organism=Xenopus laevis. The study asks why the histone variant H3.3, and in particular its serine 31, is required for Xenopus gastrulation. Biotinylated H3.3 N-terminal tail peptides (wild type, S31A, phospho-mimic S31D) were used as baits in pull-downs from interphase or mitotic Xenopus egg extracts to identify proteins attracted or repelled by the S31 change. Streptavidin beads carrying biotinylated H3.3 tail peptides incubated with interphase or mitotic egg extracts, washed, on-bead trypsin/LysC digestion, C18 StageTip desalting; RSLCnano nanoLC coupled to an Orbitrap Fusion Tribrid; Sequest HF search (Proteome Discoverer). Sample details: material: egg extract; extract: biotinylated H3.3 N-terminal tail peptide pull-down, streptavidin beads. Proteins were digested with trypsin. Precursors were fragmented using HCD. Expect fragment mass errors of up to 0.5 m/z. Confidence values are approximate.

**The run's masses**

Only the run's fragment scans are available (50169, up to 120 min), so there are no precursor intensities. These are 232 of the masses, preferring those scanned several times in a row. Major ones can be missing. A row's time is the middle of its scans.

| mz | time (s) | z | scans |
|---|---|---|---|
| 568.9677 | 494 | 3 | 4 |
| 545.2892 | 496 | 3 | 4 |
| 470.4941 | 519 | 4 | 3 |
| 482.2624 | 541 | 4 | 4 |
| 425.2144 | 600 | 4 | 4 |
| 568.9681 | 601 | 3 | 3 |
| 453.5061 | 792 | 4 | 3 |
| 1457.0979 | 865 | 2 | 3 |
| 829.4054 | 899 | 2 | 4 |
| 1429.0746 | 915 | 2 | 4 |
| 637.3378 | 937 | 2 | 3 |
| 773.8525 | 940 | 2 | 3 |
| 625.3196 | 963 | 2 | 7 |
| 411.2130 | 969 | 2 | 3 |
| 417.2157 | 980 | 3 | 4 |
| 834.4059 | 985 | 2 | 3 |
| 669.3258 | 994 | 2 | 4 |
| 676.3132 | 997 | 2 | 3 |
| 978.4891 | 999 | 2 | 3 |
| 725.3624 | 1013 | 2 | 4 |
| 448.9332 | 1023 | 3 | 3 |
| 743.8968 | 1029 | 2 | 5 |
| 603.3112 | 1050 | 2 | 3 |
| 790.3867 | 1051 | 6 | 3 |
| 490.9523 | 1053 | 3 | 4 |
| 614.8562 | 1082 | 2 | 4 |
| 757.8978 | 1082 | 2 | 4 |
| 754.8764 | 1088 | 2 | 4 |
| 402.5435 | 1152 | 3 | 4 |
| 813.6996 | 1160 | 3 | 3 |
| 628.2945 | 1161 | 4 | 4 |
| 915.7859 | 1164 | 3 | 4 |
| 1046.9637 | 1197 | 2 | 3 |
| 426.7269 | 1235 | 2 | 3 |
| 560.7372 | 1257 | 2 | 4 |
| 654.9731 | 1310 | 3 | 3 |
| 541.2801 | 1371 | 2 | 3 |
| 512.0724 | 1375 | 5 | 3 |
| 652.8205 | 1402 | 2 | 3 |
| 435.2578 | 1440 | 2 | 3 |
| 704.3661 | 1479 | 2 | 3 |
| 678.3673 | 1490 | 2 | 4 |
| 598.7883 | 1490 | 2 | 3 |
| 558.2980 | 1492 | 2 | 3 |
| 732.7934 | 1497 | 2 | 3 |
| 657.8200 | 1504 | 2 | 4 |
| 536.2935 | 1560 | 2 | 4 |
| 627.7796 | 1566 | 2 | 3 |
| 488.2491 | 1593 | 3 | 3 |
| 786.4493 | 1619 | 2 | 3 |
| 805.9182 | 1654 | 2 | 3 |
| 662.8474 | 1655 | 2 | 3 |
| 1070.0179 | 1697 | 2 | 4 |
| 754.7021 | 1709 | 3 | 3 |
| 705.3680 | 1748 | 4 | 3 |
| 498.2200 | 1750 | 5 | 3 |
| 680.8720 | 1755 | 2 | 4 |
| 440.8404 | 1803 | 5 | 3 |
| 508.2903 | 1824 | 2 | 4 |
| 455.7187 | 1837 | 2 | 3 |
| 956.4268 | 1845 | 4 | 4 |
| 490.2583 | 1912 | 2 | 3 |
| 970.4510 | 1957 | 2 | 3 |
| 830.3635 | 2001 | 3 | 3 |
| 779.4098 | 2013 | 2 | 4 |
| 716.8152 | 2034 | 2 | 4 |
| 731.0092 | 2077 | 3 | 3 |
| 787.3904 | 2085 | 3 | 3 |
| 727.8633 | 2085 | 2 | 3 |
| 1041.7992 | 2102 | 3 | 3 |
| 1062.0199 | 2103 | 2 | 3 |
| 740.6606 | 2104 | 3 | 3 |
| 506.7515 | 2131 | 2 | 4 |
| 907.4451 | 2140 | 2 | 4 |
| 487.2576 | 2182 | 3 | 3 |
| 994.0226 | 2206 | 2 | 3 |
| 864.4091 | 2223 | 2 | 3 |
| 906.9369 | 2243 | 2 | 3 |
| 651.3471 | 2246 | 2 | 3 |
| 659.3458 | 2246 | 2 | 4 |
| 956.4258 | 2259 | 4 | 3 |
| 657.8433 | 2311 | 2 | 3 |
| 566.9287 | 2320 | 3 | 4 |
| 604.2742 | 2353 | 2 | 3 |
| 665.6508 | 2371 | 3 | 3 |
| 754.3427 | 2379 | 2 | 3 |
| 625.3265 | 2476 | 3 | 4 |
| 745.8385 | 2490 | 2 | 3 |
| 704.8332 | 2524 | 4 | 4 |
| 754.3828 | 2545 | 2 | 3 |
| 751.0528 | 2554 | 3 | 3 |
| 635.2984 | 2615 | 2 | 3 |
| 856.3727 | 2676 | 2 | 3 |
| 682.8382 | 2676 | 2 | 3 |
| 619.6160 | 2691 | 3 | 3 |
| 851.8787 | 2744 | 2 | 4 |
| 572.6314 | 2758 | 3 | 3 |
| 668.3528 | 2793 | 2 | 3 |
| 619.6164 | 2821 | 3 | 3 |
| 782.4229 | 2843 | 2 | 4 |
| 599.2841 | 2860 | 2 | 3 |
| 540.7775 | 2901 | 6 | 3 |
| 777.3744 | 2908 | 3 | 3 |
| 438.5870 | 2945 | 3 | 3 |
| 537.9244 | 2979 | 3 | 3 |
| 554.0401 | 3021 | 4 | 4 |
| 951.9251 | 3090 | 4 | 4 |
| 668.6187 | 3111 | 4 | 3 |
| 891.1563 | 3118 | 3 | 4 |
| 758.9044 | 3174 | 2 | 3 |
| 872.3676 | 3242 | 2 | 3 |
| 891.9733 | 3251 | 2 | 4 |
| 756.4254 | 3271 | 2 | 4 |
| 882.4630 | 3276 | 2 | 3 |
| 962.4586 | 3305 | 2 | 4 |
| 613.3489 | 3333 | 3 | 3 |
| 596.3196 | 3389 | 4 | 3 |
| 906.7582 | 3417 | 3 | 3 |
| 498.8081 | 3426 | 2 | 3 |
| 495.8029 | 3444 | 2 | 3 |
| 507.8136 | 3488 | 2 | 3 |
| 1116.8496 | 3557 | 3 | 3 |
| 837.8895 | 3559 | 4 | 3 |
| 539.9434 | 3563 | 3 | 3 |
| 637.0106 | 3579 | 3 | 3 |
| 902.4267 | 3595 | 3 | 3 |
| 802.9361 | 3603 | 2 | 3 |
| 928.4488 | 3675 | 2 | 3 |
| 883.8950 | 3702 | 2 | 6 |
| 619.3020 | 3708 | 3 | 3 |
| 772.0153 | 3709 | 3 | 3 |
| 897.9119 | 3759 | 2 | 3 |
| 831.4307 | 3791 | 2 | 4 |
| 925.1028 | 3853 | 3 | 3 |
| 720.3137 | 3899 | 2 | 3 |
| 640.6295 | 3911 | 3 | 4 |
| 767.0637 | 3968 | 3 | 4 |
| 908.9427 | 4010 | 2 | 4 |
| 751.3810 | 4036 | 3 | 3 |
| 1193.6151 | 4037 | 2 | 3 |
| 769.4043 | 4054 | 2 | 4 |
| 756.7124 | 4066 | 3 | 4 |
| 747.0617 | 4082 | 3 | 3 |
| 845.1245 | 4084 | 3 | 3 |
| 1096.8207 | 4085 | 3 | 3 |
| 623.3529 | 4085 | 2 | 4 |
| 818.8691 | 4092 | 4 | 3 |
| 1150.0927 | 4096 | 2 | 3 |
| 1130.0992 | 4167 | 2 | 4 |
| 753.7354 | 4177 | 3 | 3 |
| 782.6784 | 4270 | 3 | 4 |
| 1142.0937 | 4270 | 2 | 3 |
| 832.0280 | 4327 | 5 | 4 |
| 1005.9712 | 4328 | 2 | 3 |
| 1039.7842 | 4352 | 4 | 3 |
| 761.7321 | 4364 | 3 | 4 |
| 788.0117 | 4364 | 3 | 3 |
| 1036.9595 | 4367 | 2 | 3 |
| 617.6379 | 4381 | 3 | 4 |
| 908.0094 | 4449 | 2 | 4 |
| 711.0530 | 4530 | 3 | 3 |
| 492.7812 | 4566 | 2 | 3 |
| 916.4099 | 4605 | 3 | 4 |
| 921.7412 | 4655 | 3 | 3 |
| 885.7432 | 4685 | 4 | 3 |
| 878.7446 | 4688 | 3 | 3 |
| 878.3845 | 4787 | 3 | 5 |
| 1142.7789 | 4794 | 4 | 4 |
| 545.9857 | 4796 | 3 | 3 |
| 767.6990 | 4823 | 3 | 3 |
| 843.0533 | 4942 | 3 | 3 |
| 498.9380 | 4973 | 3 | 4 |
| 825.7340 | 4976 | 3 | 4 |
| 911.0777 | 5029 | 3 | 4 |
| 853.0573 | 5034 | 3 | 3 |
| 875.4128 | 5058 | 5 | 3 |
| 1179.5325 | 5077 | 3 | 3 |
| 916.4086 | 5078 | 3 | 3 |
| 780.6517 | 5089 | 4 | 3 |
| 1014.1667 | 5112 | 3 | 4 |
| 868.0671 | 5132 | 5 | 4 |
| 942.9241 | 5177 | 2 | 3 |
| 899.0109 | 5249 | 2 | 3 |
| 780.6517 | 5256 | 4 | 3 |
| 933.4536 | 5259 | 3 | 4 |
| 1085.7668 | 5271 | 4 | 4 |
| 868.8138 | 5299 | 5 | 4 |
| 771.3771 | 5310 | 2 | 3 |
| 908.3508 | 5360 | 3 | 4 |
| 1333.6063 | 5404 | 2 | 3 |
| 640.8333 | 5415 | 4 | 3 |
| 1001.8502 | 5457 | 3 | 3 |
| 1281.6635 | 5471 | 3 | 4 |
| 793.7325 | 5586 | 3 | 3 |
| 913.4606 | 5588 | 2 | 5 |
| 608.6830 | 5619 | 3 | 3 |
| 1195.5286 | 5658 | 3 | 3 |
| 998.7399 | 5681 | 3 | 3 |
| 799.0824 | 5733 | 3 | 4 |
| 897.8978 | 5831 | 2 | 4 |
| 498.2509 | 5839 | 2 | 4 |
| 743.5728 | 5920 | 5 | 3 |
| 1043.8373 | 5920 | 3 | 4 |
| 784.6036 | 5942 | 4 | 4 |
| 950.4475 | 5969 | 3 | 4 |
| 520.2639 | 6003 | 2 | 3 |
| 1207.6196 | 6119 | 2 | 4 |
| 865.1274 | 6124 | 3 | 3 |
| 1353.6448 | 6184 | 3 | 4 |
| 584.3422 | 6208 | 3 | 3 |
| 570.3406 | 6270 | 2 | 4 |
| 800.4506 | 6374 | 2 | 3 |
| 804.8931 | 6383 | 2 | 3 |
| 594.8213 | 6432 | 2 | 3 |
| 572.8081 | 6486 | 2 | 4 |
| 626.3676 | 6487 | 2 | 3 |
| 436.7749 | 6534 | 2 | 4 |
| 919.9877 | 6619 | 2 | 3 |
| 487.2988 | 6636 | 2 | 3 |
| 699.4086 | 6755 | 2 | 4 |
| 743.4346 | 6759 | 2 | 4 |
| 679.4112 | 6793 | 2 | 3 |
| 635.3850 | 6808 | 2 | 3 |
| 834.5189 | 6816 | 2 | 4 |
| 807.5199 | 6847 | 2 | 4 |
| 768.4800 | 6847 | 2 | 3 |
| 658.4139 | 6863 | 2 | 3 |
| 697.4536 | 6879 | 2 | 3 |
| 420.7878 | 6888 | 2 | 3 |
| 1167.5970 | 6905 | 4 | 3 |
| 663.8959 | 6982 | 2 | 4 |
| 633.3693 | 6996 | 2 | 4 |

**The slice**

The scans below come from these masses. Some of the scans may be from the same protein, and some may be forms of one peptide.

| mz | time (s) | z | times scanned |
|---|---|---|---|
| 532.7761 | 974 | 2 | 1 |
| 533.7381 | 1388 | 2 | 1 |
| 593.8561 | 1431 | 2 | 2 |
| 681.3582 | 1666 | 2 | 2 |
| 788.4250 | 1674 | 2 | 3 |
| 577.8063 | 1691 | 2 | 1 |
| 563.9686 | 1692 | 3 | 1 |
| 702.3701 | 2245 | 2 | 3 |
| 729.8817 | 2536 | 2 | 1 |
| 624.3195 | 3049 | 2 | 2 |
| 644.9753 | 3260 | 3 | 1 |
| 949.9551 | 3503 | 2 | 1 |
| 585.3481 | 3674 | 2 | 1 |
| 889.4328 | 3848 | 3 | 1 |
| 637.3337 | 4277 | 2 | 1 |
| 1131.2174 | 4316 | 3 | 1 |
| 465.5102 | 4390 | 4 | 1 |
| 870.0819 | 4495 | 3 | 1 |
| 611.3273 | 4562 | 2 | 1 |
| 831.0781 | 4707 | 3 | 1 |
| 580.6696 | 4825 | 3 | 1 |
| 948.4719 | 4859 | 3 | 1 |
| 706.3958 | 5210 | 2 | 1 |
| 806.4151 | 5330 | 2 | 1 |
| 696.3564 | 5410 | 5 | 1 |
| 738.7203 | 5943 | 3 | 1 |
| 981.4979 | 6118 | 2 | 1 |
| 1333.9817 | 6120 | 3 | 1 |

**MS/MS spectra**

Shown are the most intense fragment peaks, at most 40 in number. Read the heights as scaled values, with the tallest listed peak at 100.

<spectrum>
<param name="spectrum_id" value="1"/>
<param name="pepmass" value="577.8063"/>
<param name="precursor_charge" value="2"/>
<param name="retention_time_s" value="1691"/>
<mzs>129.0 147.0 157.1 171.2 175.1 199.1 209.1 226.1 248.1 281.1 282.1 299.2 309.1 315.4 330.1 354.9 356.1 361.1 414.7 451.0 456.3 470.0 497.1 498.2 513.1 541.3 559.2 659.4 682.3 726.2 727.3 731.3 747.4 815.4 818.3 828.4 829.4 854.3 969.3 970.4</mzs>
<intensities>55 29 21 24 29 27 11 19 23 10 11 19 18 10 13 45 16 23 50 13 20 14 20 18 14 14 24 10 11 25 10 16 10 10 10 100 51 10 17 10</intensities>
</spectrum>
Leading candidate: AGPTPGDVEAIK
Est. probability: 0.99
From: MGC81833 protein (snrpa1.S, Q641E8)
Explained peaks:
m/z 129.0: b2
m/z 147.0: y1
m/z 226.1: b3
m/z 299.2: a4
m/z 309.1: b4-H2O
m/z 414.7: y8^2
m/z 541.3: y5-H2O
m/z 559.2: y5
m/z 731.3: y7
m/z 828.4: y8
m/z 829.4: y8 13C

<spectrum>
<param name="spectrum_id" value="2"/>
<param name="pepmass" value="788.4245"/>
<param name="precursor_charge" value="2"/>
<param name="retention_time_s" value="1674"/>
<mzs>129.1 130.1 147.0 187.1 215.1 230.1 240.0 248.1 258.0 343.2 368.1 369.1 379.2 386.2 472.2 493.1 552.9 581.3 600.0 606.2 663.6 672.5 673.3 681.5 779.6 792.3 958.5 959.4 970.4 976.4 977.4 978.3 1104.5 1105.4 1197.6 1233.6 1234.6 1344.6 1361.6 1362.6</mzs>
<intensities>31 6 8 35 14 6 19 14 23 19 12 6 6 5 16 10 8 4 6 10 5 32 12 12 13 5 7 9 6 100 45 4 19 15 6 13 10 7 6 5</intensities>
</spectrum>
Leading candidate: TLQEKPSSVLNMTK
Est. probability: 0.99
From: Death-associated protein-like 1.L (dapl1.L, A3KMT2) (or a close relative)
Explained peaks:
m/z 129.1: y1-H2O
m/z 147.0: y1
m/z 187.1: a2
m/z 215.1: b2
m/z 230.1: y2-H2O
m/z 248.1: y2
m/z 343.2: b3
m/z 379.2: y3
m/z 472.2: b4
m/z 493.1: y4
m/z 552.9: y10^2
m/z 606.2: y5
m/z 672.5: y12-H2O^2
m/z 681.5: y12^2
m/z 779.6: prec-H2O^2
m/z 792.3: y7
m/z 958.5: y9-H2O
m/z 959.4: y9-NH3
m/z 970.4: b9
m/z 976.4: y9
m/z 977.4: y9 13C
m/z 1104.5: y10
m/z 1105.4: y10 13C
m/z 1197.6: b11
m/z 1233.6: y11
m/z 1234.6: y11 13C
m/z 1344.6: y12-NH3
m/z 1361.6: y12
m/z 1362.6: y12 13C

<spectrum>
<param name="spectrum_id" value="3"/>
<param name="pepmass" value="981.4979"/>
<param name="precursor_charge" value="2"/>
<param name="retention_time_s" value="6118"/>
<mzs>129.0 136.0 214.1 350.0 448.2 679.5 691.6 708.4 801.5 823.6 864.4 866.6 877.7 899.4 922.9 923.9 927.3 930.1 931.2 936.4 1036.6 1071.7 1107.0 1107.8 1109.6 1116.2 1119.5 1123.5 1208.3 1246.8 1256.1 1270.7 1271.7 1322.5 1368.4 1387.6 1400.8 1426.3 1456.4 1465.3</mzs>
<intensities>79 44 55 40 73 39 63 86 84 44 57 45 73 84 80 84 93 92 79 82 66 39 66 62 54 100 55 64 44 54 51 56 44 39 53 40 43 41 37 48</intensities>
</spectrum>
Leading candidate: AAASFDEFSTAGVFLSTLK
Est. probability: 0.90
From: Condensin complex subunit 2 (ncaph, O13067)
Explained peaks:
m/z 129.0: y1-H2O
m/z 214.1: b3
m/z 448.2: y4 or b5
m/z 708.4: y6
m/z 864.4: y8
m/z 1036.6: y10
m/z 1123.5: y11
m/z 1270.7: y12
m/z 1271.7: y12 13C

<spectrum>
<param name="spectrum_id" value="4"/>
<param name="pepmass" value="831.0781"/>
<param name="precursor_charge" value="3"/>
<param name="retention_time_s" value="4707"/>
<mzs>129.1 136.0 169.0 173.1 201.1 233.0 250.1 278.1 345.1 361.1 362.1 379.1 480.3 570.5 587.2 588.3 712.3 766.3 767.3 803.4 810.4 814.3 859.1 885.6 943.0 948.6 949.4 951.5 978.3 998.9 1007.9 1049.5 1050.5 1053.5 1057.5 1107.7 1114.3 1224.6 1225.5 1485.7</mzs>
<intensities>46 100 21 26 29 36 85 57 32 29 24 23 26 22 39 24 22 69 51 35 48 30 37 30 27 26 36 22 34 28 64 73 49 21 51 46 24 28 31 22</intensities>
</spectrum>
Leading candidate: NYTVEDGDIIFFKFNTPQQSK
Est. probability: 0.99
From: Obg-like ATPase 1 (ola1, Q7ZWM6)
Explained peaks:
m/z 129.1: y1-H2O
m/z 136.0: Y immonium
m/z 250.1: a2
m/z 278.1: b2
m/z 361.1: b3-H2O
m/z 379.1: b3
m/z 587.2: y5
m/z 885.6: y15^2
m/z 943.0: y16^2
m/z 949.4: y8
m/z 998.9: y17-H2O^2 or y17-NH3^2
m/z 1007.9: y17^2
m/z 1057.5: y18^2
m/z 1107.7: y19^2
m/z 1224.6: y10

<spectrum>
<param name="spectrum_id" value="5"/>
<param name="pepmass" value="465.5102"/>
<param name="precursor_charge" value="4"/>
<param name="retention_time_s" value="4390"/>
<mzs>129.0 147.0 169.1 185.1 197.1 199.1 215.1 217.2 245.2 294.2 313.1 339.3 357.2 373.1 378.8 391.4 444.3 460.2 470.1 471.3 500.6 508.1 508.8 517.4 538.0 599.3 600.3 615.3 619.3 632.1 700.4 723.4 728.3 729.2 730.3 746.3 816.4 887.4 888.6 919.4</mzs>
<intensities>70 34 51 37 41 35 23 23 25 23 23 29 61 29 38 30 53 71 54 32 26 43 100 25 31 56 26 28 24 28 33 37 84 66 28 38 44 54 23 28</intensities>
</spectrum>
Leading candidate: LKDEEMIIAALDKLEK
Est. probability: 0.99
From: Obg-like ATPase 1 (ola1, Q7ZWM6)
Explained peaks:
m/z 129.0: y1-H2O
m/z 147.0: y1
m/z 357.2: b3
m/z 373.1: y6^2
m/z 444.3: y8^2
m/z 500.6: y9^2
m/z 517.4: y4
m/z 615.3: b5
m/z 632.1: y5
m/z 728.3: b6-H2O
m/z 746.3: b6
m/z 816.4: y7
m/z 887.4: y8
m/z 888.6: y8 13C

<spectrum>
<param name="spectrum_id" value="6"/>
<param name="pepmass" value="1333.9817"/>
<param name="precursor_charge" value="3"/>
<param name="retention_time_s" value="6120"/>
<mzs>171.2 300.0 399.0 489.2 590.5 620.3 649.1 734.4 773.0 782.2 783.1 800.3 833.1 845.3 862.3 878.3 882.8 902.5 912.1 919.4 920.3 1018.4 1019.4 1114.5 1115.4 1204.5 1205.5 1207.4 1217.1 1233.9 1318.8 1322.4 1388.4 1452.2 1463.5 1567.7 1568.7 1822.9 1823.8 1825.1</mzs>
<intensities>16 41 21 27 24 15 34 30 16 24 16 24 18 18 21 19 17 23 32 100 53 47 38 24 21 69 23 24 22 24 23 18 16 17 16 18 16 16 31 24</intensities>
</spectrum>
Leading candidate: not identified

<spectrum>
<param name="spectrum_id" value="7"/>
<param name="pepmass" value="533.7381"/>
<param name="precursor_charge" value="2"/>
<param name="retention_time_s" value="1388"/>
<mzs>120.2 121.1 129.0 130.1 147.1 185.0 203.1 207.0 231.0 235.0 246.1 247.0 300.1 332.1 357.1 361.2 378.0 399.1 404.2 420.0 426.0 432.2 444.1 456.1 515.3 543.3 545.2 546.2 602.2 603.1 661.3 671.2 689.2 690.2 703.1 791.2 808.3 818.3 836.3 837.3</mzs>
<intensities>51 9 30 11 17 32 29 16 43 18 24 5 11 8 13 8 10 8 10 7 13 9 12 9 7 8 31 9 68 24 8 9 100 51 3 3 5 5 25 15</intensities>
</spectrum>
Leading candidate: DDFSGPSDVK
Est. probability: 0.99
From: ZP domain-containing protein (XELAEV_18007399mg, A0A974E2A1)
Explained peaks:
m/z 120.2: F immonium
m/z 129.0: y1-H2O
m/z 147.1: y1
m/z 203.1: a2
m/z 231.0: b2
m/z 246.1: y2
m/z 361.2: y3
m/z 378.0: b3
m/z 545.2: y5
m/z 546.2: y5 13C
m/z 602.2: y6
m/z 603.1: y6 13C
m/z 671.2: y7-H2O
m/z 689.2: y7
m/z 690.2: y7 13C
m/z 818.3: y8-H2O
m/z 836.3: y8
m/z 837.3: y8 13C

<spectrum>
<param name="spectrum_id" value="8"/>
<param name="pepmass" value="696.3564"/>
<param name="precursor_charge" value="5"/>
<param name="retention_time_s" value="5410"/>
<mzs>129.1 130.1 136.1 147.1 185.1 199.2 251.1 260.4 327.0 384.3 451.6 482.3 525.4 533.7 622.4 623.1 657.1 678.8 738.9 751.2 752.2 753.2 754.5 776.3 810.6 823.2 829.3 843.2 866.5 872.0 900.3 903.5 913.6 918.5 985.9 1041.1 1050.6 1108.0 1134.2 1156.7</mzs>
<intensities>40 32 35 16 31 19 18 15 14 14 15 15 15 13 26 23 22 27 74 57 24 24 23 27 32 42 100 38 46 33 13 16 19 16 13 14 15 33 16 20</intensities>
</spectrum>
Leading candidate: HLLEEELEGTLDELDRLQIAEEHSDRFIK
Est. probability: 0.90
From: Hyaluronan-mediated motility receptor (RHAMM) L homeolog (hmmr.L, Q6DD84)
Explained peaks:
m/z 129.1: y1-H2O
m/z 147.1: y1
m/z 251.1: b2
m/z 260.4: y2
m/z 622.4: b5
m/z 738.9: y18^3
m/z 751.2: b6
m/z 752.2: b6 13C
m/z 810.6: y20^3 or b21-H2O^3
m/z 829.3: y21^3
m/z 872.0: y14^2
m/z 985.9: y16^2
m/z 1041.1: y17-H2O^2
m/z 1050.6: b9
m/z 1108.0: y18^2

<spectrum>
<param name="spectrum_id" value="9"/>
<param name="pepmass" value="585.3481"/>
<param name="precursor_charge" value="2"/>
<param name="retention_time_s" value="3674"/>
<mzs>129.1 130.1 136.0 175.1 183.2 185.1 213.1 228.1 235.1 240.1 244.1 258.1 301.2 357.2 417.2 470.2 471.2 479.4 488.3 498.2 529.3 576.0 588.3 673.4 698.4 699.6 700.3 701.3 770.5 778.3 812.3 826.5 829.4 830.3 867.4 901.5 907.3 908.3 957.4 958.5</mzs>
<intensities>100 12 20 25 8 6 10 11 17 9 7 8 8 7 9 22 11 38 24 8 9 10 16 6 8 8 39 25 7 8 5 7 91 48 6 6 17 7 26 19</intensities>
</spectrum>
Leading candidate: [Acetyl]-AVKELVALER
Est. probability: 0.99
From: Eukaryotic translation elongation factor 1 epsilon-1 (XELAEV_18031629mg, A0A974HFV6)
Explained peaks:
m/z 175.1: y1
m/z 185.1: a2
m/z 213.1: b2
m/z 417.2: y3
m/z 470.2: b4
m/z 479.4: y8^2
m/z 488.3: y4
m/z 498.2: b9^2
m/z 529.3: y9^2
m/z 700.3: y6
m/z 812.3: y7-NH3
m/z 829.4: y7
m/z 830.3: y7 13C
m/z 957.4: y8
m/z 958.5: y8 13C

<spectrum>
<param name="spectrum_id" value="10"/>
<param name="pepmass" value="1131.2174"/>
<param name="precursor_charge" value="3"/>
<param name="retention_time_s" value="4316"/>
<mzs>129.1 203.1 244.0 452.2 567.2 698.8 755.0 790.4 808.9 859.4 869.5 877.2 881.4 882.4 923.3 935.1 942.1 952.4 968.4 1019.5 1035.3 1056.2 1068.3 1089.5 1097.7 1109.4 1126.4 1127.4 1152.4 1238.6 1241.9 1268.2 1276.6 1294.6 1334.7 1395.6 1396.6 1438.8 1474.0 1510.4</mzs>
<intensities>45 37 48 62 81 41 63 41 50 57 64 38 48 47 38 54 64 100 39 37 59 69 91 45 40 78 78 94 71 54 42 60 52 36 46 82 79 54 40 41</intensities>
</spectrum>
Leading candidate: YVLTGRYDSAPATDGSGTALGWTVAWKN[Deamidated]NYR
Est. probability: 0.85
From: Streptavidin (P22629, Streptomyces avidinii), a common contaminant
Explained peaks:
m/z 452.2: y3
m/z 567.2: y4
m/z 755.0: y12^2
m/z 790.4: y13^2
m/z 808.9: y23^3
m/z 869.5: y15^2
m/z 881.4: y6
m/z 952.4: y7
m/z 968.4: b8
m/z 1126.4: b10
m/z 1152.4: y9
m/z 1276.6: b12-H2O
m/z 1294.6: b12
m/z 1395.6: y11 or b13

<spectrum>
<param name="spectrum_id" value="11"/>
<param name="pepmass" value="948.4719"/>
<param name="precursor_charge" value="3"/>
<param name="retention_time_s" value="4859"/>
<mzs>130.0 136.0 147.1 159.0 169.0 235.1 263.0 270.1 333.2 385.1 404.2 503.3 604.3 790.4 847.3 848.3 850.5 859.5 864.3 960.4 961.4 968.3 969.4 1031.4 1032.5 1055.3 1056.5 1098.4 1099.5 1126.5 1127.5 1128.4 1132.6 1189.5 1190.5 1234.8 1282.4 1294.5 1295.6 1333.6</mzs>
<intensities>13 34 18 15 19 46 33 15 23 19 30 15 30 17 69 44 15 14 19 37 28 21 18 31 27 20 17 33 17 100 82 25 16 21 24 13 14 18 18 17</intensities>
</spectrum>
Against scan 10, this peptide measures about 548.24 Da lighter. The peaks in common include that scan's b8, b10 and b12. Moved by the same mass: scan 10's y6 to 333.2 (y2 here), y7 to 404.2 (y3 here), y9 to 604.3 (y5 here).
Leading candidate: YVLTGRYDSAPATDGSGTALGWTVAWK
Est. probability: 0.99
From: Streptavidin (P22629, Streptomyces avidinii), a common contaminant
Explained peaks:
m/z 130.0: y1-NH3
m/z 136.0: Y immonium
m/z 147.1: y1
m/z 159.0: W immonium
m/z 235.1: a2
m/z 263.0: b2
m/z 333.2: y2
m/z 404.2: y3
m/z 503.3: y4
m/z 604.3: y5
m/z 790.4: y6
m/z 847.3: y7
m/z 848.3: y7 13C
m/z 850.5: y17-H2O^2
m/z 859.5: y17^2
m/z 960.4: y8
m/z 961.4: y8 13C
m/z 968.3: b8
m/z 1031.4: y9
m/z 1055.3: b9
m/z 1098.4: a10
m/z 1126.5: b10
m/z 1127.5: b10 13C
m/z 1132.6: y10
m/z 1189.5: y11
m/z 1234.8: y24^2
m/z 1294.5: b12
m/z 1333.6: y13

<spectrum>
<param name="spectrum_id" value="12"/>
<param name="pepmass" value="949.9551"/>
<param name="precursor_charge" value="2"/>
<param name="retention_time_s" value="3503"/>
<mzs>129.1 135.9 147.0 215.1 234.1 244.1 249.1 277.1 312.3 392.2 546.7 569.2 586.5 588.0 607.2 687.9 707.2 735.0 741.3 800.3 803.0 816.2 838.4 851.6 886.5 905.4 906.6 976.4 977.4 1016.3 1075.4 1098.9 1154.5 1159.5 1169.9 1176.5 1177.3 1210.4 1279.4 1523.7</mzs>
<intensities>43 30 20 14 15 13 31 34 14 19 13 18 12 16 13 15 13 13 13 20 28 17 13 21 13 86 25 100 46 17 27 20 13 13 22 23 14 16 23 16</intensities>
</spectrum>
Leading candidate: IYVDECTVAPTDSLSSAK
Est. probability: 0.99
From: ZP domain-containing protein (XELAEV_18007399mg, A0A974E2A1)
Explained peaks:
m/z 129.1: y1-H2O
m/z 135.9: Y immonium
m/z 147.0: y1
m/z 249.1: a2
m/z 277.1: b2
m/z 392.2: y4
m/z 707.2: y7
m/z 803.0: y16-H2O^2
m/z 905.4: y9
m/z 976.4: y10
m/z 977.4: y10 13C
m/z 1075.4: y11
m/z 1159.5: y12-NH3
m/z 1176.5: y12
m/z 1177.3: y12 13C
m/z 1279.4: y13
m/z 1523.7: y15

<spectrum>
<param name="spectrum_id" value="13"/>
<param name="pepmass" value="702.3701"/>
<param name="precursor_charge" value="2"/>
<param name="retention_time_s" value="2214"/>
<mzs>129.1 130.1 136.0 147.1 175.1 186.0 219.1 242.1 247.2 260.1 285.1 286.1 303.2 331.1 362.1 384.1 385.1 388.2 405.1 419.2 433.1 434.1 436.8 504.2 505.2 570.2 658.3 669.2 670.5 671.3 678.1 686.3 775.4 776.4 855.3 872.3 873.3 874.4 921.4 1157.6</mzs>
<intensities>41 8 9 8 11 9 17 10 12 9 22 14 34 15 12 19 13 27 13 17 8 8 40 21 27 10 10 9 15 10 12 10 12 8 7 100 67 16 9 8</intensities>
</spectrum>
Leading candidate: VFDGIPPPYDKR
Est. probability: 0.99
From: Large ribosomal subunit protein uL13 (rpl13a.L, Q7ZY48)
Explained peaks:
m/z 136.0: Y immonium
m/z 175.1: y1
m/z 219.1: a2
m/z 247.2: b2
m/z 285.1: y2-H2O
m/z 303.2: y2
m/z 362.1: b3
m/z 388.2: y6^2
m/z 419.2: b4
m/z 436.8: y7^2
m/z 504.2: a5
m/z 775.4: y6
m/z 855.3: y7-NH3
m/z 872.3: y7
m/z 873.3: y7 13C
m/z 1157.6: y10

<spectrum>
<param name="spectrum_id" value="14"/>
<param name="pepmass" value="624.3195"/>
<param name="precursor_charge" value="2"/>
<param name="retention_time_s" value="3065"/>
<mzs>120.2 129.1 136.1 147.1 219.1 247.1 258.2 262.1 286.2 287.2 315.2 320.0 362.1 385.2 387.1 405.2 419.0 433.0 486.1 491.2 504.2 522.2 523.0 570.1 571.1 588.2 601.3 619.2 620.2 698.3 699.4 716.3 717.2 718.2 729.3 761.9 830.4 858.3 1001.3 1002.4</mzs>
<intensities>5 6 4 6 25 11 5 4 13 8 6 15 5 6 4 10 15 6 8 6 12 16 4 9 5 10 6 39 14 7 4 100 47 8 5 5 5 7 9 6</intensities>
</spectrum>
Against scan 13, the neutral mass is about 156.10 Da lighter. Shared peaks include that scan's b2, b3 and b4. Shifted by that mass: that scan's y2 to 147.1 (y1 here), y6 to 619.2 (y5 here), y7 to 716.3 (y6 here), y10 to 1001.3 (y9 here).
Leading candidate: VFDGIPPPYDK
Est. probability: 0.99
From: Large ribosomal subunit protein uL13 (rpl13a.L, Q7ZY48)
Explained peaks:
m/z 129.1: y1-H2O
m/z 136.1: Y immonium
m/z 147.1: y1
m/z 219.1: a2
m/z 247.1: b2
m/z 262.1: y2
m/z 362.1: b3
m/z 419.0: b4
m/z 504.2: y4-H2O or a5
m/z 522.2: y4
m/z 523.0: y4 13C
m/z 619.2: y5
m/z 620.2: y5 13C
m/z 716.3: y6
m/z 717.2: y6 13C
m/z 1001.3: y9
m/z 1002.4: y9 13C

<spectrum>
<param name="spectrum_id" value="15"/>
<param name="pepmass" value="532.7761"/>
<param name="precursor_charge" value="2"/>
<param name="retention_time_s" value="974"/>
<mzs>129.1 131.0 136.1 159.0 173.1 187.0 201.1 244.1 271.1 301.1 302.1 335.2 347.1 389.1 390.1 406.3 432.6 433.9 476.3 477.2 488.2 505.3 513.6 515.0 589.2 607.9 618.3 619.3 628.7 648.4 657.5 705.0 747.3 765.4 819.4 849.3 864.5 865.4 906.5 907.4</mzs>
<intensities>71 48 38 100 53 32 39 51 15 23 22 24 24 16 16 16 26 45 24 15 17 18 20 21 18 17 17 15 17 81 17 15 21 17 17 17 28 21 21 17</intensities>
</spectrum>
Leading candidate: SASTEIESLK
Est. probability: 0.99
From: Hyaluronan-mediated motility receptor (RHAMM) L homeolog (hmmr.L, Q6DD84)
Explained peaks:
m/z 129.1: y1-H2O
m/z 131.0: a2
m/z 159.0: b2
m/z 347.1: b4 or y3
m/z 476.3: y4
m/z 589.2: y5 or b6
m/z 819.4: y7
m/z 906.5: y8

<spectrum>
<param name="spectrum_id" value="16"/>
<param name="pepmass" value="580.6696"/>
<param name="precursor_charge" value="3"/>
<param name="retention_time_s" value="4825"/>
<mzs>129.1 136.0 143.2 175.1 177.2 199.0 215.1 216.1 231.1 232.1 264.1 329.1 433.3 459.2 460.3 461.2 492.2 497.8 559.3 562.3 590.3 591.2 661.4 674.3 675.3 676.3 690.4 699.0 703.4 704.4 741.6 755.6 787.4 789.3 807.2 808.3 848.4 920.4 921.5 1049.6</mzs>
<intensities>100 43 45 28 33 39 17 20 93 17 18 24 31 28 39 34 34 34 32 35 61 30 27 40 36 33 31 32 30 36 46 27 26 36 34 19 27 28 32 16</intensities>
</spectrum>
Leading candidate: ISKYTDVLKQYGILV
Est. probability: 0.90
From: Large ribosomal subunit protein uL13 (rpl13a.L, Q7ZY48)
Explained peaks:
m/z 136.0: Y immonium
m/z 231.1: y2
m/z 329.1: b3
m/z 492.2: b4
m/z 661.4: b11-H2O^2
m/z 674.3: y6-H2O
m/z 699.0: b12^2
m/z 755.6: b13^2
m/z 807.2: b7
m/z 808.3: b7 13C
m/z 920.4: b8

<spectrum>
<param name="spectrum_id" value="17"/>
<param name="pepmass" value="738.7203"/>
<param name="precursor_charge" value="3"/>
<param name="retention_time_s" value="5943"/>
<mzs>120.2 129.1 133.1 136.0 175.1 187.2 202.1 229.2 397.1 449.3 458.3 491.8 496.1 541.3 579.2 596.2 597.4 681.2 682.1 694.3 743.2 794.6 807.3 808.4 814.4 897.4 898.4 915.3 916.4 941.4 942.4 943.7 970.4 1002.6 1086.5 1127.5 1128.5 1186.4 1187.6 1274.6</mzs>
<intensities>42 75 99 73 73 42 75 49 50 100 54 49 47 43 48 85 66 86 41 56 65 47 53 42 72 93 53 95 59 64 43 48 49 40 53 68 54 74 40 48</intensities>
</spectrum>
Leading candidate: NRPVEFATITDYLDTFALK
Est. probability: 0.99
From: Sorting nexin-30 (snx30.L, A0A1L8HXX7)
Explained peaks:
m/z 136.0: Y immonium
m/z 458.3: b8^2
m/z 579.2: y5
m/z 596.2: b5
m/z 694.3: y6
m/z 743.2: b6
m/z 807.3: y7
m/z 814.4: b7
m/z 915.3: b8
m/z 916.4: b8 13C
m/z 970.4: y8
m/z 1186.4: y10
m/z 1187.6: y10 13C

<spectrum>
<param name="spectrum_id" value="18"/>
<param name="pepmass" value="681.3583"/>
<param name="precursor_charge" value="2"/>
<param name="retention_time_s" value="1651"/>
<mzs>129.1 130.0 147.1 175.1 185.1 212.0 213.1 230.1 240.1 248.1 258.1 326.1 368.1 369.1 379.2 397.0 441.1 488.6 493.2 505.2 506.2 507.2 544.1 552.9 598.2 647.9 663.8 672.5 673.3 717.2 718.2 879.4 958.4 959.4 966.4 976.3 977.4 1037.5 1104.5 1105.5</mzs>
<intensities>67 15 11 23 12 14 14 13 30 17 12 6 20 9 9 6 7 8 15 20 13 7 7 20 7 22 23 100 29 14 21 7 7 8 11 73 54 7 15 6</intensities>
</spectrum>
Against scan 2, the neutral mass is about 214.13 Da lighter. The peaks in common include that scan's y1, y2, y3, y4, y9, y10 and y10^2. Moved by the same mass: scan 2's b4 to 258.1 (b2 here).
Leading candidate: QEKPSSVLNMTK
Est. probability: 0.98
From: Death-associated protein-like 1.L (dapl1.L, A3KMT2) (or a close relative)
Explained peaks:
m/z 129.1: y1-H2O
m/z 147.1: y1
m/z 230.1: a2
m/z 240.1: b2-H2O
m/z 248.1: y2
m/z 258.1: b2
m/z 368.1: b3-H2O
m/z 379.2: y3
m/z 397.0: y7^2
m/z 488.6: y9^2
m/z 493.2: y4
m/z 552.9: y10^2
m/z 672.5: prec-H2O^2
m/z 879.4: y8
m/z 958.4: y9-H2O
m/z 959.4: y9-NH3
m/z 966.4: b9-NH3
m/z 976.3: y9
m/z 977.4: y9 13C
m/z 1104.5: y10
m/z 1105.5: y10 13C

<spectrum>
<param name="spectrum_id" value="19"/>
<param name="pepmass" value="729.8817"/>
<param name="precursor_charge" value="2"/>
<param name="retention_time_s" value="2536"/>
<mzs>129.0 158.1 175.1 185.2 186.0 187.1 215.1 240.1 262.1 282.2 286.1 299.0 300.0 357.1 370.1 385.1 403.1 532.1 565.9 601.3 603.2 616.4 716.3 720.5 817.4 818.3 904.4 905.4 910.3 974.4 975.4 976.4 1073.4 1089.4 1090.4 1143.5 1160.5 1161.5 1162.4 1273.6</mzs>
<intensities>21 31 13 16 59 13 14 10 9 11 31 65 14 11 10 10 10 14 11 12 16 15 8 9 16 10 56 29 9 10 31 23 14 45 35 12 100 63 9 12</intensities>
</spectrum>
Leading candidate: NAIANASTLAEVER
Est. probability: 0.99
From: MGC81833 protein (snrpa1.S, Q641E8)
Explained peaks:
m/z 158.1: a2
m/z 175.1: y1
m/z 186.0: b2
m/z 282.2: b3-NH3
m/z 286.1: y2-H2O
m/z 299.0: b3
m/z 370.1: b4
m/z 385.1: y3-H2O
m/z 403.1: y3
m/z 532.1: y4
m/z 603.2: y5
m/z 716.3: y6
m/z 817.4: y7
m/z 818.3: y7 13C
m/z 904.4: y8
m/z 905.4: y8 13C
m/z 910.3: b10-NH3
m/z 975.4: y9
m/z 976.4: y9 13C
m/z 1089.4: y10
m/z 1090.4: y10 13C
m/z 1143.5: y11-NH3
m/z 1160.5: y11
m/z 1161.5: y11 13C
m/z 1273.6: y12

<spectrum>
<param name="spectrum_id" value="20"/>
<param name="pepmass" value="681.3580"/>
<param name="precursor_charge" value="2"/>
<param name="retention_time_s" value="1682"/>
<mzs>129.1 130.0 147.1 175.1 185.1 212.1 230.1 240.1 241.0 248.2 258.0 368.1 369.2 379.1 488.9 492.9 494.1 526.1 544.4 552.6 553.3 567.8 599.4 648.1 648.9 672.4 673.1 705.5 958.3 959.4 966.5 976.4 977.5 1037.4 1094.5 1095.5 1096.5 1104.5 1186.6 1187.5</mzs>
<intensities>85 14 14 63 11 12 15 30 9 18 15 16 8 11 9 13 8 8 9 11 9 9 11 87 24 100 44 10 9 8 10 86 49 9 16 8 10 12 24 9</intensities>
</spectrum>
Same precursor as scan 18. Recurring here: that scan's b2, y1, y2, y3, y9, y9^2 and y10.
Leading candidate: QEKPSSVLNMTK
Est. probability: 0.99
From: Death-associated protein-like 1.L (dapl1.L, A3KMT2) (or a close relative)
Explained peaks:
m/z 129.1: y1-H2O
m/z 147.1: y1
m/z 230.1: a2 or y2-H2O
m/z 240.1: b2-H2O
m/z 248.2: y2
m/z 258.0: b2
m/z 368.1: b3-H2O
m/z 379.1: y3
m/z 488.9: y9^2
m/z 553.3: b5-NH3 or y10^2
m/z 672.4: prec-H2O^2
m/z 673.1: prec-NH3^2
m/z 966.5: b9-NH3
m/z 976.4: y9
m/z 977.5: y9 13C
m/z 1096.5: b10-H2O
m/z 1104.5: y10

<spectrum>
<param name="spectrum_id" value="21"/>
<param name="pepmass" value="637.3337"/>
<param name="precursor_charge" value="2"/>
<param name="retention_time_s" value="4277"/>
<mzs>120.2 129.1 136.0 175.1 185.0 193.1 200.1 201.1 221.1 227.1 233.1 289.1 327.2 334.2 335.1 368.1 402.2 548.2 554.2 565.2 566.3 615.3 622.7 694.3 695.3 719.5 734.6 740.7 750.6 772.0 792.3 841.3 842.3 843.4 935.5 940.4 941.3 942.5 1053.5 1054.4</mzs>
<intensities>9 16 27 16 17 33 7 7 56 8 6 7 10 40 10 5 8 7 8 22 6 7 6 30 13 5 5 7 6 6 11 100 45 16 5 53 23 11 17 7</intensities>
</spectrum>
Leading candidate: GYLVFEYNLR
Est. probability: 0.99
From: ZP domain-containing protein (XELAEV_18007399mg, A0A974E2A1)
Explained peaks:
m/z 136.0: Y immonium
m/z 175.1: y1
m/z 193.1: a2
m/z 221.1: b2
m/z 334.2: b3
m/z 402.2: y3
m/z 548.2: y4-NH3
m/z 565.2: y4
m/z 566.3: y4 13C
m/z 694.3: y5
m/z 695.3: y5 13C
m/z 841.3: y6
m/z 842.3: y6 13C
m/z 940.4: y7
m/z 941.3: y7 13C
m/z 1053.5: y8
m/z 1054.4: y8 13C

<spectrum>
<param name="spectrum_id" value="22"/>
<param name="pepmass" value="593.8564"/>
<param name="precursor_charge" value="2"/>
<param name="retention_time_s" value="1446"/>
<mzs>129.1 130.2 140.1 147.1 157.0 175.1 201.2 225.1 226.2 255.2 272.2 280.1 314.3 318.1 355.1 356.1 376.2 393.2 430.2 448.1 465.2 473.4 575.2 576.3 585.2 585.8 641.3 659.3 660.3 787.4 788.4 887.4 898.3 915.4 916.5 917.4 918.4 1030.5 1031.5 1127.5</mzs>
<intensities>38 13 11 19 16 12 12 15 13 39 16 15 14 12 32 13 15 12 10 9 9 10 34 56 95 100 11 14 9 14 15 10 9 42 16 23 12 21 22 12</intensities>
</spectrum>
Leading candidate: RLYIIQQPR
Est. probability: 0.50
Next best: RLYLIQQPR 0.50
From: Death-associated protein-like 1.L (dapl1.L, A3KMT2) (or a close relative)
Explained peaks (first sequence):
m/z 129.1: a1
m/z 157.0: y1-H2O
m/z 175.1: y1
m/z 272.2: y2
m/z 585.2: prec-H2O^2
m/z 585.8: prec-NH3^2
m/z 641.3: y5
m/z 659.3: b5
m/z 787.4: b6
m/z 915.4: b7
m/z 916.5: b7 13C
m/z 917.4: y7
m/z 918.4: y7 13C
m/z 1030.5: y8

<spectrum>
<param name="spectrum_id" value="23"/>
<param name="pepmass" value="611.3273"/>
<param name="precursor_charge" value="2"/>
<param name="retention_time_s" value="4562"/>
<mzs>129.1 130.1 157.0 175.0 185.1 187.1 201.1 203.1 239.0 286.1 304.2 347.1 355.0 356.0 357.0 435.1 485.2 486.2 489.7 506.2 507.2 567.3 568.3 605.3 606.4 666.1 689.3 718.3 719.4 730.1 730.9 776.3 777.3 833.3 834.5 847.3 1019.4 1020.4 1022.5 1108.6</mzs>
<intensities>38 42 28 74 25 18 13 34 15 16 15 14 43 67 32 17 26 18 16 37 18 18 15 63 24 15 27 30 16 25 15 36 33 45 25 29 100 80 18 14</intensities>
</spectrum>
Leading candidate: TTGEDIVALFR
Est. probability: 0.99
From: Tetratricopeptide repeat protein 39B (ttc39b, Q5XHH9)
Explained peaks:
m/z 157.0: y1-H2O
m/z 175.0: y1 or a2
m/z 185.1: b2-H2O
m/z 203.1: b2
m/z 304.2: y2-H2O
m/z 435.1: y3
m/z 506.2: y4
m/z 605.3: y5
m/z 606.4: y5 13C
m/z 718.3: y6
m/z 719.4: y6 13C
m/z 833.3: y7
m/z 834.5: y7 13C
m/z 1019.4: y9
m/z 1020.4: y9 13C

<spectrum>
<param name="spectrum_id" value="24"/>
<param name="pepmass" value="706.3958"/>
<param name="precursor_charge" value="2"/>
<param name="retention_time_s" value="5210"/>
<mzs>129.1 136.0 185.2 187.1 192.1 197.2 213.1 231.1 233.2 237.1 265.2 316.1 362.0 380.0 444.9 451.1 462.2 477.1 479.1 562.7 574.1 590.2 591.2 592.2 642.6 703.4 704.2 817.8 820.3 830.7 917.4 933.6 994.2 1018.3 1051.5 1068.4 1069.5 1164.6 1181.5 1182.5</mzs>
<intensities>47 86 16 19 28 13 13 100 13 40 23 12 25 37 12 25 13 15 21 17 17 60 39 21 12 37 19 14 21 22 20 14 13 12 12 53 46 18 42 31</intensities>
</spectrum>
Against scan 16, this peptide measures about 328.21 Da lighter. Recurring here: that scan's y2. Shifted by that mass: that scan's b7 to 479.1 (b4 here), b8 to 592.2 (b5 here).
Leading candidate: YTDVLKQYGILV
Est. probability: 0.99
From: Large ribosomal subunit protein uL13 (rpl13a.L, Q7ZY48)
Explained peaks:
m/z 213.1: y2-H2O
m/z 231.1: y2
m/z 237.1: a2
m/z 265.2: b2
m/z 362.0: b3-H2O
m/z 380.0: b3
m/z 451.1: a4
m/z 479.1: b4
m/z 574.1: b5-H2O or y10^2
m/z 592.2: b5
m/z 933.6: y8
m/z 1051.5: b9-NH3
m/z 1068.4: b9
m/z 1069.5: b9 13C
m/z 1164.6: b10-NH3
m/z 1181.5: b10
m/z 1182.5: b10 13C

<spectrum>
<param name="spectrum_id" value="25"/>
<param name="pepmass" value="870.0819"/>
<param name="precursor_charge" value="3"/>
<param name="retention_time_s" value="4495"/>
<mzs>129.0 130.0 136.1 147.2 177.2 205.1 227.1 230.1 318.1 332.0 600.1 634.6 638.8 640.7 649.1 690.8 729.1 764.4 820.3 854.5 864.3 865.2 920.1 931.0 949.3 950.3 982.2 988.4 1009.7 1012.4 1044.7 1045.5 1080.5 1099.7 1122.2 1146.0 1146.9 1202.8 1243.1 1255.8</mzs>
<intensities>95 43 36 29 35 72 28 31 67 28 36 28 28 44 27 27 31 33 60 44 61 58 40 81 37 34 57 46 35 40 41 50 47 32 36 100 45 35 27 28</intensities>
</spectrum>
Leading candidate: GFIMAEVMKFDDFKEEGTEASVK
Est. probability: 0.99
From: Obg-like ATPase 1 (ola1, Q7ZWM6)
Explained peaks:
m/z 129.0: y1-H2O
m/z 147.2: y1
m/z 177.2: a2
m/z 205.1: b2
m/z 318.1: b3
m/z 649.1: b6
m/z 764.4: y20^3
m/z 820.3: y8
m/z 864.3: prec-H2O^3
m/z 931.0: y16^2
m/z 949.3: y9
m/z 988.4: b17^2
m/z 1044.7: y18^2
m/z 1080.5: y19^2
m/z 1146.0: y20^2
m/z 1202.8: y21^2

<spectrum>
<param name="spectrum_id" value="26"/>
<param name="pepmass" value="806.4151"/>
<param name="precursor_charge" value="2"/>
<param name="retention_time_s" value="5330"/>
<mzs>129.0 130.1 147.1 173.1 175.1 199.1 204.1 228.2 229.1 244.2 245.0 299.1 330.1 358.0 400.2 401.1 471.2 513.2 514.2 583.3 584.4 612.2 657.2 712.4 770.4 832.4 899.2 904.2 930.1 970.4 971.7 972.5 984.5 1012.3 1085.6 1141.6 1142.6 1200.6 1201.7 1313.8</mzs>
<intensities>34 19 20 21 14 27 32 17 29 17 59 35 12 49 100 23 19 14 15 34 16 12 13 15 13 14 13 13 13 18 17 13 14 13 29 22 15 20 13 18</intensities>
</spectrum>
Leading candidate: [Acetyl]-ADEIGNGDTLALPVGK
Est. probability: 0.99
From: Zinc finger protein 346 (XELAEV_18017314mg, A0A974HSL4)
Explained peaks:
m/z 129.0: y1-H2O
m/z 147.1: y1
m/z 204.1: y2
m/z 229.1: b2
m/z 330.1: a3
m/z 358.0: b3
m/z 400.2: y4
m/z 401.1: y4 13C
m/z 471.2: b4
m/z 584.4: y6
m/z 1141.6: y12
m/z 1142.6: y12 13C

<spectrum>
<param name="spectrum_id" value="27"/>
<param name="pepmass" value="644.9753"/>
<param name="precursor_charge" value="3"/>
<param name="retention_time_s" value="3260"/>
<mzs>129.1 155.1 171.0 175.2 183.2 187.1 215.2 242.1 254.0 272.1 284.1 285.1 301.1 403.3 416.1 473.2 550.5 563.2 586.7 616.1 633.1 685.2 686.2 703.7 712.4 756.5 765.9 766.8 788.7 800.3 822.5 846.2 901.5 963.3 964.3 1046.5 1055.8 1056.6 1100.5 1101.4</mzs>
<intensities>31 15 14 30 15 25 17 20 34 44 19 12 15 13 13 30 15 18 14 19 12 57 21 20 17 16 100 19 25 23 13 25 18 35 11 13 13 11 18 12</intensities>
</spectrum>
Leading candidate: STTLPADFHYDPDNIAR
Est. probability: 0.99
From: Condensin complex subunit 2 (ncaph, O13067)
Explained peaks:
m/z 175.2: y1
m/z 272.1: b3-H2O
m/z 403.3: b4
m/z 473.2: y4
m/z 550.5: y9^2
m/z 685.2: y6
m/z 765.9: y13^2
m/z 800.3: y7
m/z 822.5: y14^2
m/z 963.3: y8
m/z 964.3: y8 13C
m/z 1100.5: y9
m/z 1101.4: y9 13C

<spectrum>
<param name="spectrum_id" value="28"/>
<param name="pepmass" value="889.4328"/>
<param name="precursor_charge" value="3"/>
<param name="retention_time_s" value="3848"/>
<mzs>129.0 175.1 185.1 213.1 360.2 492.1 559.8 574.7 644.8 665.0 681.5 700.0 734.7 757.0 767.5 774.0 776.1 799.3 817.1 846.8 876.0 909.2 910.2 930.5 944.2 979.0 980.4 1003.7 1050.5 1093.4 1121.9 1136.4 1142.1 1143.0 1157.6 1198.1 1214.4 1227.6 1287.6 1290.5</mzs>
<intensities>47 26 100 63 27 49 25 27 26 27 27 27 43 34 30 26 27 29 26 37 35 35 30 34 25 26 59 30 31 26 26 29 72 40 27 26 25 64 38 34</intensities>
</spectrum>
Leading candidate: IVGNPFDFKTEQGPQVDEEQFNK
Est. probability: 0.90
From: aldehyde dehydrogenase (NAD(+)) (aldh2.L, Q6DCT5)
Explained peaks:
m/z 129.0: y1-H2O
m/z 185.1: a2
m/z 213.1: b2
m/z 665.0: y5
m/z 757.0: b14-H2O^2
m/z 776.1: y6-H2O
m/z 909.2: y7
m/z 1093.4: y18^2
m/z 1136.4: y9
m/z 1142.1: y19^2
m/z 1227.6: y21^2
m/z 1290.5: y11

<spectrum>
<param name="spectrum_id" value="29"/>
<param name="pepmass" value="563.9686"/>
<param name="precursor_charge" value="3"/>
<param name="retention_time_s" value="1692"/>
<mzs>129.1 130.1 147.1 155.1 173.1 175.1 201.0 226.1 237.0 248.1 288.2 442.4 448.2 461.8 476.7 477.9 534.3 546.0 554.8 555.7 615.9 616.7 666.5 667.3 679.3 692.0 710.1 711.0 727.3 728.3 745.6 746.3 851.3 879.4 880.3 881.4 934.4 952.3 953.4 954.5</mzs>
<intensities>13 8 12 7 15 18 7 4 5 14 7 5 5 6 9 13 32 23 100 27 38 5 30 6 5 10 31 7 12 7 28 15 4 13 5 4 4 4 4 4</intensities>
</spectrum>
Leading candidate: EAASTYLARPAPSSIR
Est. probability: 0.99
From: ZP domain-containing protein (XELAEV_18007399mg, A0A974E2A1)
Explained peaks:
m/z 173.1: a2
m/z 175.1: y1
m/z 201.0: b2
m/z 288.2: y2
m/z 442.4: y8^2
m/z 477.9: y9^2
m/z 534.3: y10^2
m/z 615.9: y11^2
m/z 666.5: y12^2
m/z 710.1: y13^2
m/z 727.3: y7
m/z 728.3: y7 13C
m/z 745.6: y14^2

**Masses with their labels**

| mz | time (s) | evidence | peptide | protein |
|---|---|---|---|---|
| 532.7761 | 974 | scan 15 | SASTEIESLK | hmmr.L |
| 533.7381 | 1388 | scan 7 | DDFSGPSDVK | ZP domain-containing protein (A0A974E2A1) |
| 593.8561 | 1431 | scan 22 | RLYIIQQPR (I or L uncertain) | dapl1.L (or a close relative) |
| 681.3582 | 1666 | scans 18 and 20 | QEKPSSVLNMTK | dapl1.L (or a close relative) |
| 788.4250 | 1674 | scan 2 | TLQEKPSSVLNMTK | dapl1.L (or a close relative) |
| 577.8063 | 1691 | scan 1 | AGPTPGDVEAIK | snrpa1.S |
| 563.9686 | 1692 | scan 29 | EAASTYLARPAPSSIR | ZP domain-containing protein (A0A974E2A1) |
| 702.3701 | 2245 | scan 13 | VFDGIPPPYDKR | rpl13a.L |
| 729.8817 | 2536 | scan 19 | NAIANASTLAEVER | snrpa1.S |
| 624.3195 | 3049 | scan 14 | VFDGIPPPYDK | rpl13a.L |
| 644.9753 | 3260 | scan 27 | STTLPADFHYDPDNIAR | ncaph |
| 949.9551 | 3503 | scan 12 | IYVDECTVAPTDSLSSAK | ZP domain-containing protein (A0A974E2A1) |
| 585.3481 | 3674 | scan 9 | [Acetyl]-AVKELVALER | Eukaryotic translation elongation factor 1 epsilon-1 (A0A974HFV6) |
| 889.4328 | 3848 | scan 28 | IVGNPFDFKTEQGPQVDEEQFNK | aldh2.L |
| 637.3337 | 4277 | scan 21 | GYLVFEYNLR | ZP domain-containing protein (A0A974E2A1) |
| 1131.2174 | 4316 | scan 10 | YVLTGRYDSAPATDGSGTALGWTVAWKN[Deamidated]NYR | Streptavidin (P22629) of Streptomyces avidinii, a contaminant |
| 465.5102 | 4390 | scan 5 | LKDEEMIIAALDKLEK | ola1 |
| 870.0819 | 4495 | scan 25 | GFIMAEVMKFDDFKEEGTEASVK | ola1 |
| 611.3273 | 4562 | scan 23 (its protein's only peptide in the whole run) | TTGEDIVALFR | ttc39b (rests on one peptide) |
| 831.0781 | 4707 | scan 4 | NYTVEDGDIIFFKFNTPQQSK | ola1 |
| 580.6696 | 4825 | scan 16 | ISKYTDVLKQYGILV | rpl13a.L |
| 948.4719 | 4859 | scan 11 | YVLTGRYDSAPATDGSGTALGWTVAWK | Streptavidin (P22629) of Streptomyces avidinii, a contaminant |
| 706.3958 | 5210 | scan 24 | YTDVLKQYGILV | rpl13a.L |
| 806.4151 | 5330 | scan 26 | [Acetyl]-ADEIGNGDTLALPVGK | Zinc finger protein 346 (A0A974HSL4) |
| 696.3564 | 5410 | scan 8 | HLLEEELEGTLDELDRLQIAEEHSDRFIK | hmmr.L |
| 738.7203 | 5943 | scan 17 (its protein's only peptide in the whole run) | NRPVEFATITDYLDTFALK | snx30.L (rests on one peptide) |
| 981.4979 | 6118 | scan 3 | AAASFDEFSTAGVFLSTLK | ncaph |
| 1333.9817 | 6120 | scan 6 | unassigned | - |

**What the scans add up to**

- Scans 1 and 19: 2 peptides of MGC81833 protein (snrpa1.S, Q641E8). These scans cover residues 194-219 of its 255 residues.
- Scans 2, 18, 20 and 22: 3 peptides of Death-associated protein-like 1.L (dapl1.L, A3KMT2). These scans cover residues 48-61 and 103-111 of its 113 residues. Each could also come from a close relative.
- Scans 3 and 27: 2 peptides of Condensin complex subunit 2 (ncaph, O13067). These scans cover residues 234-252 and 487-503 of its 699 residues.
- Scans 4, 5 and 25: 3 peptides of Obg-like ATPase 1 (ola1, Q7ZWM6). These scans cover residues 154-169, 341-363 and 374-394 of its 396 residues.
- Scans 7, 12, 21 and 29: 4 peptides of ZP domain-containing protein (XELAEV_18007399mg, A0A974E2A1). These scans cover residues 72-81, 156-165, 189-206 and 223-238 of its 406 residues.
- Scans 8 and 15: 2 peptides of Hyaluronan-mediated motility receptor (RHAMM) L homeolog (hmmr.L, Q6DD84). These scans cover residues 503-531 and 592-601 of its 1175 residues.
- Scans 10 and 11: 2 peptides of Streptavidin (P22629, Streptomyces avidinii), a common contaminant. These scans cover residues 78-108 of its 183 residues.
- Scans 13, 14, 16 and 24: 4 peptides of Large ribosomal subunit protein uL13 (rpl13a.L, Q7ZY48). These scans cover residues 132-143 and 217-231 of its 231 residues.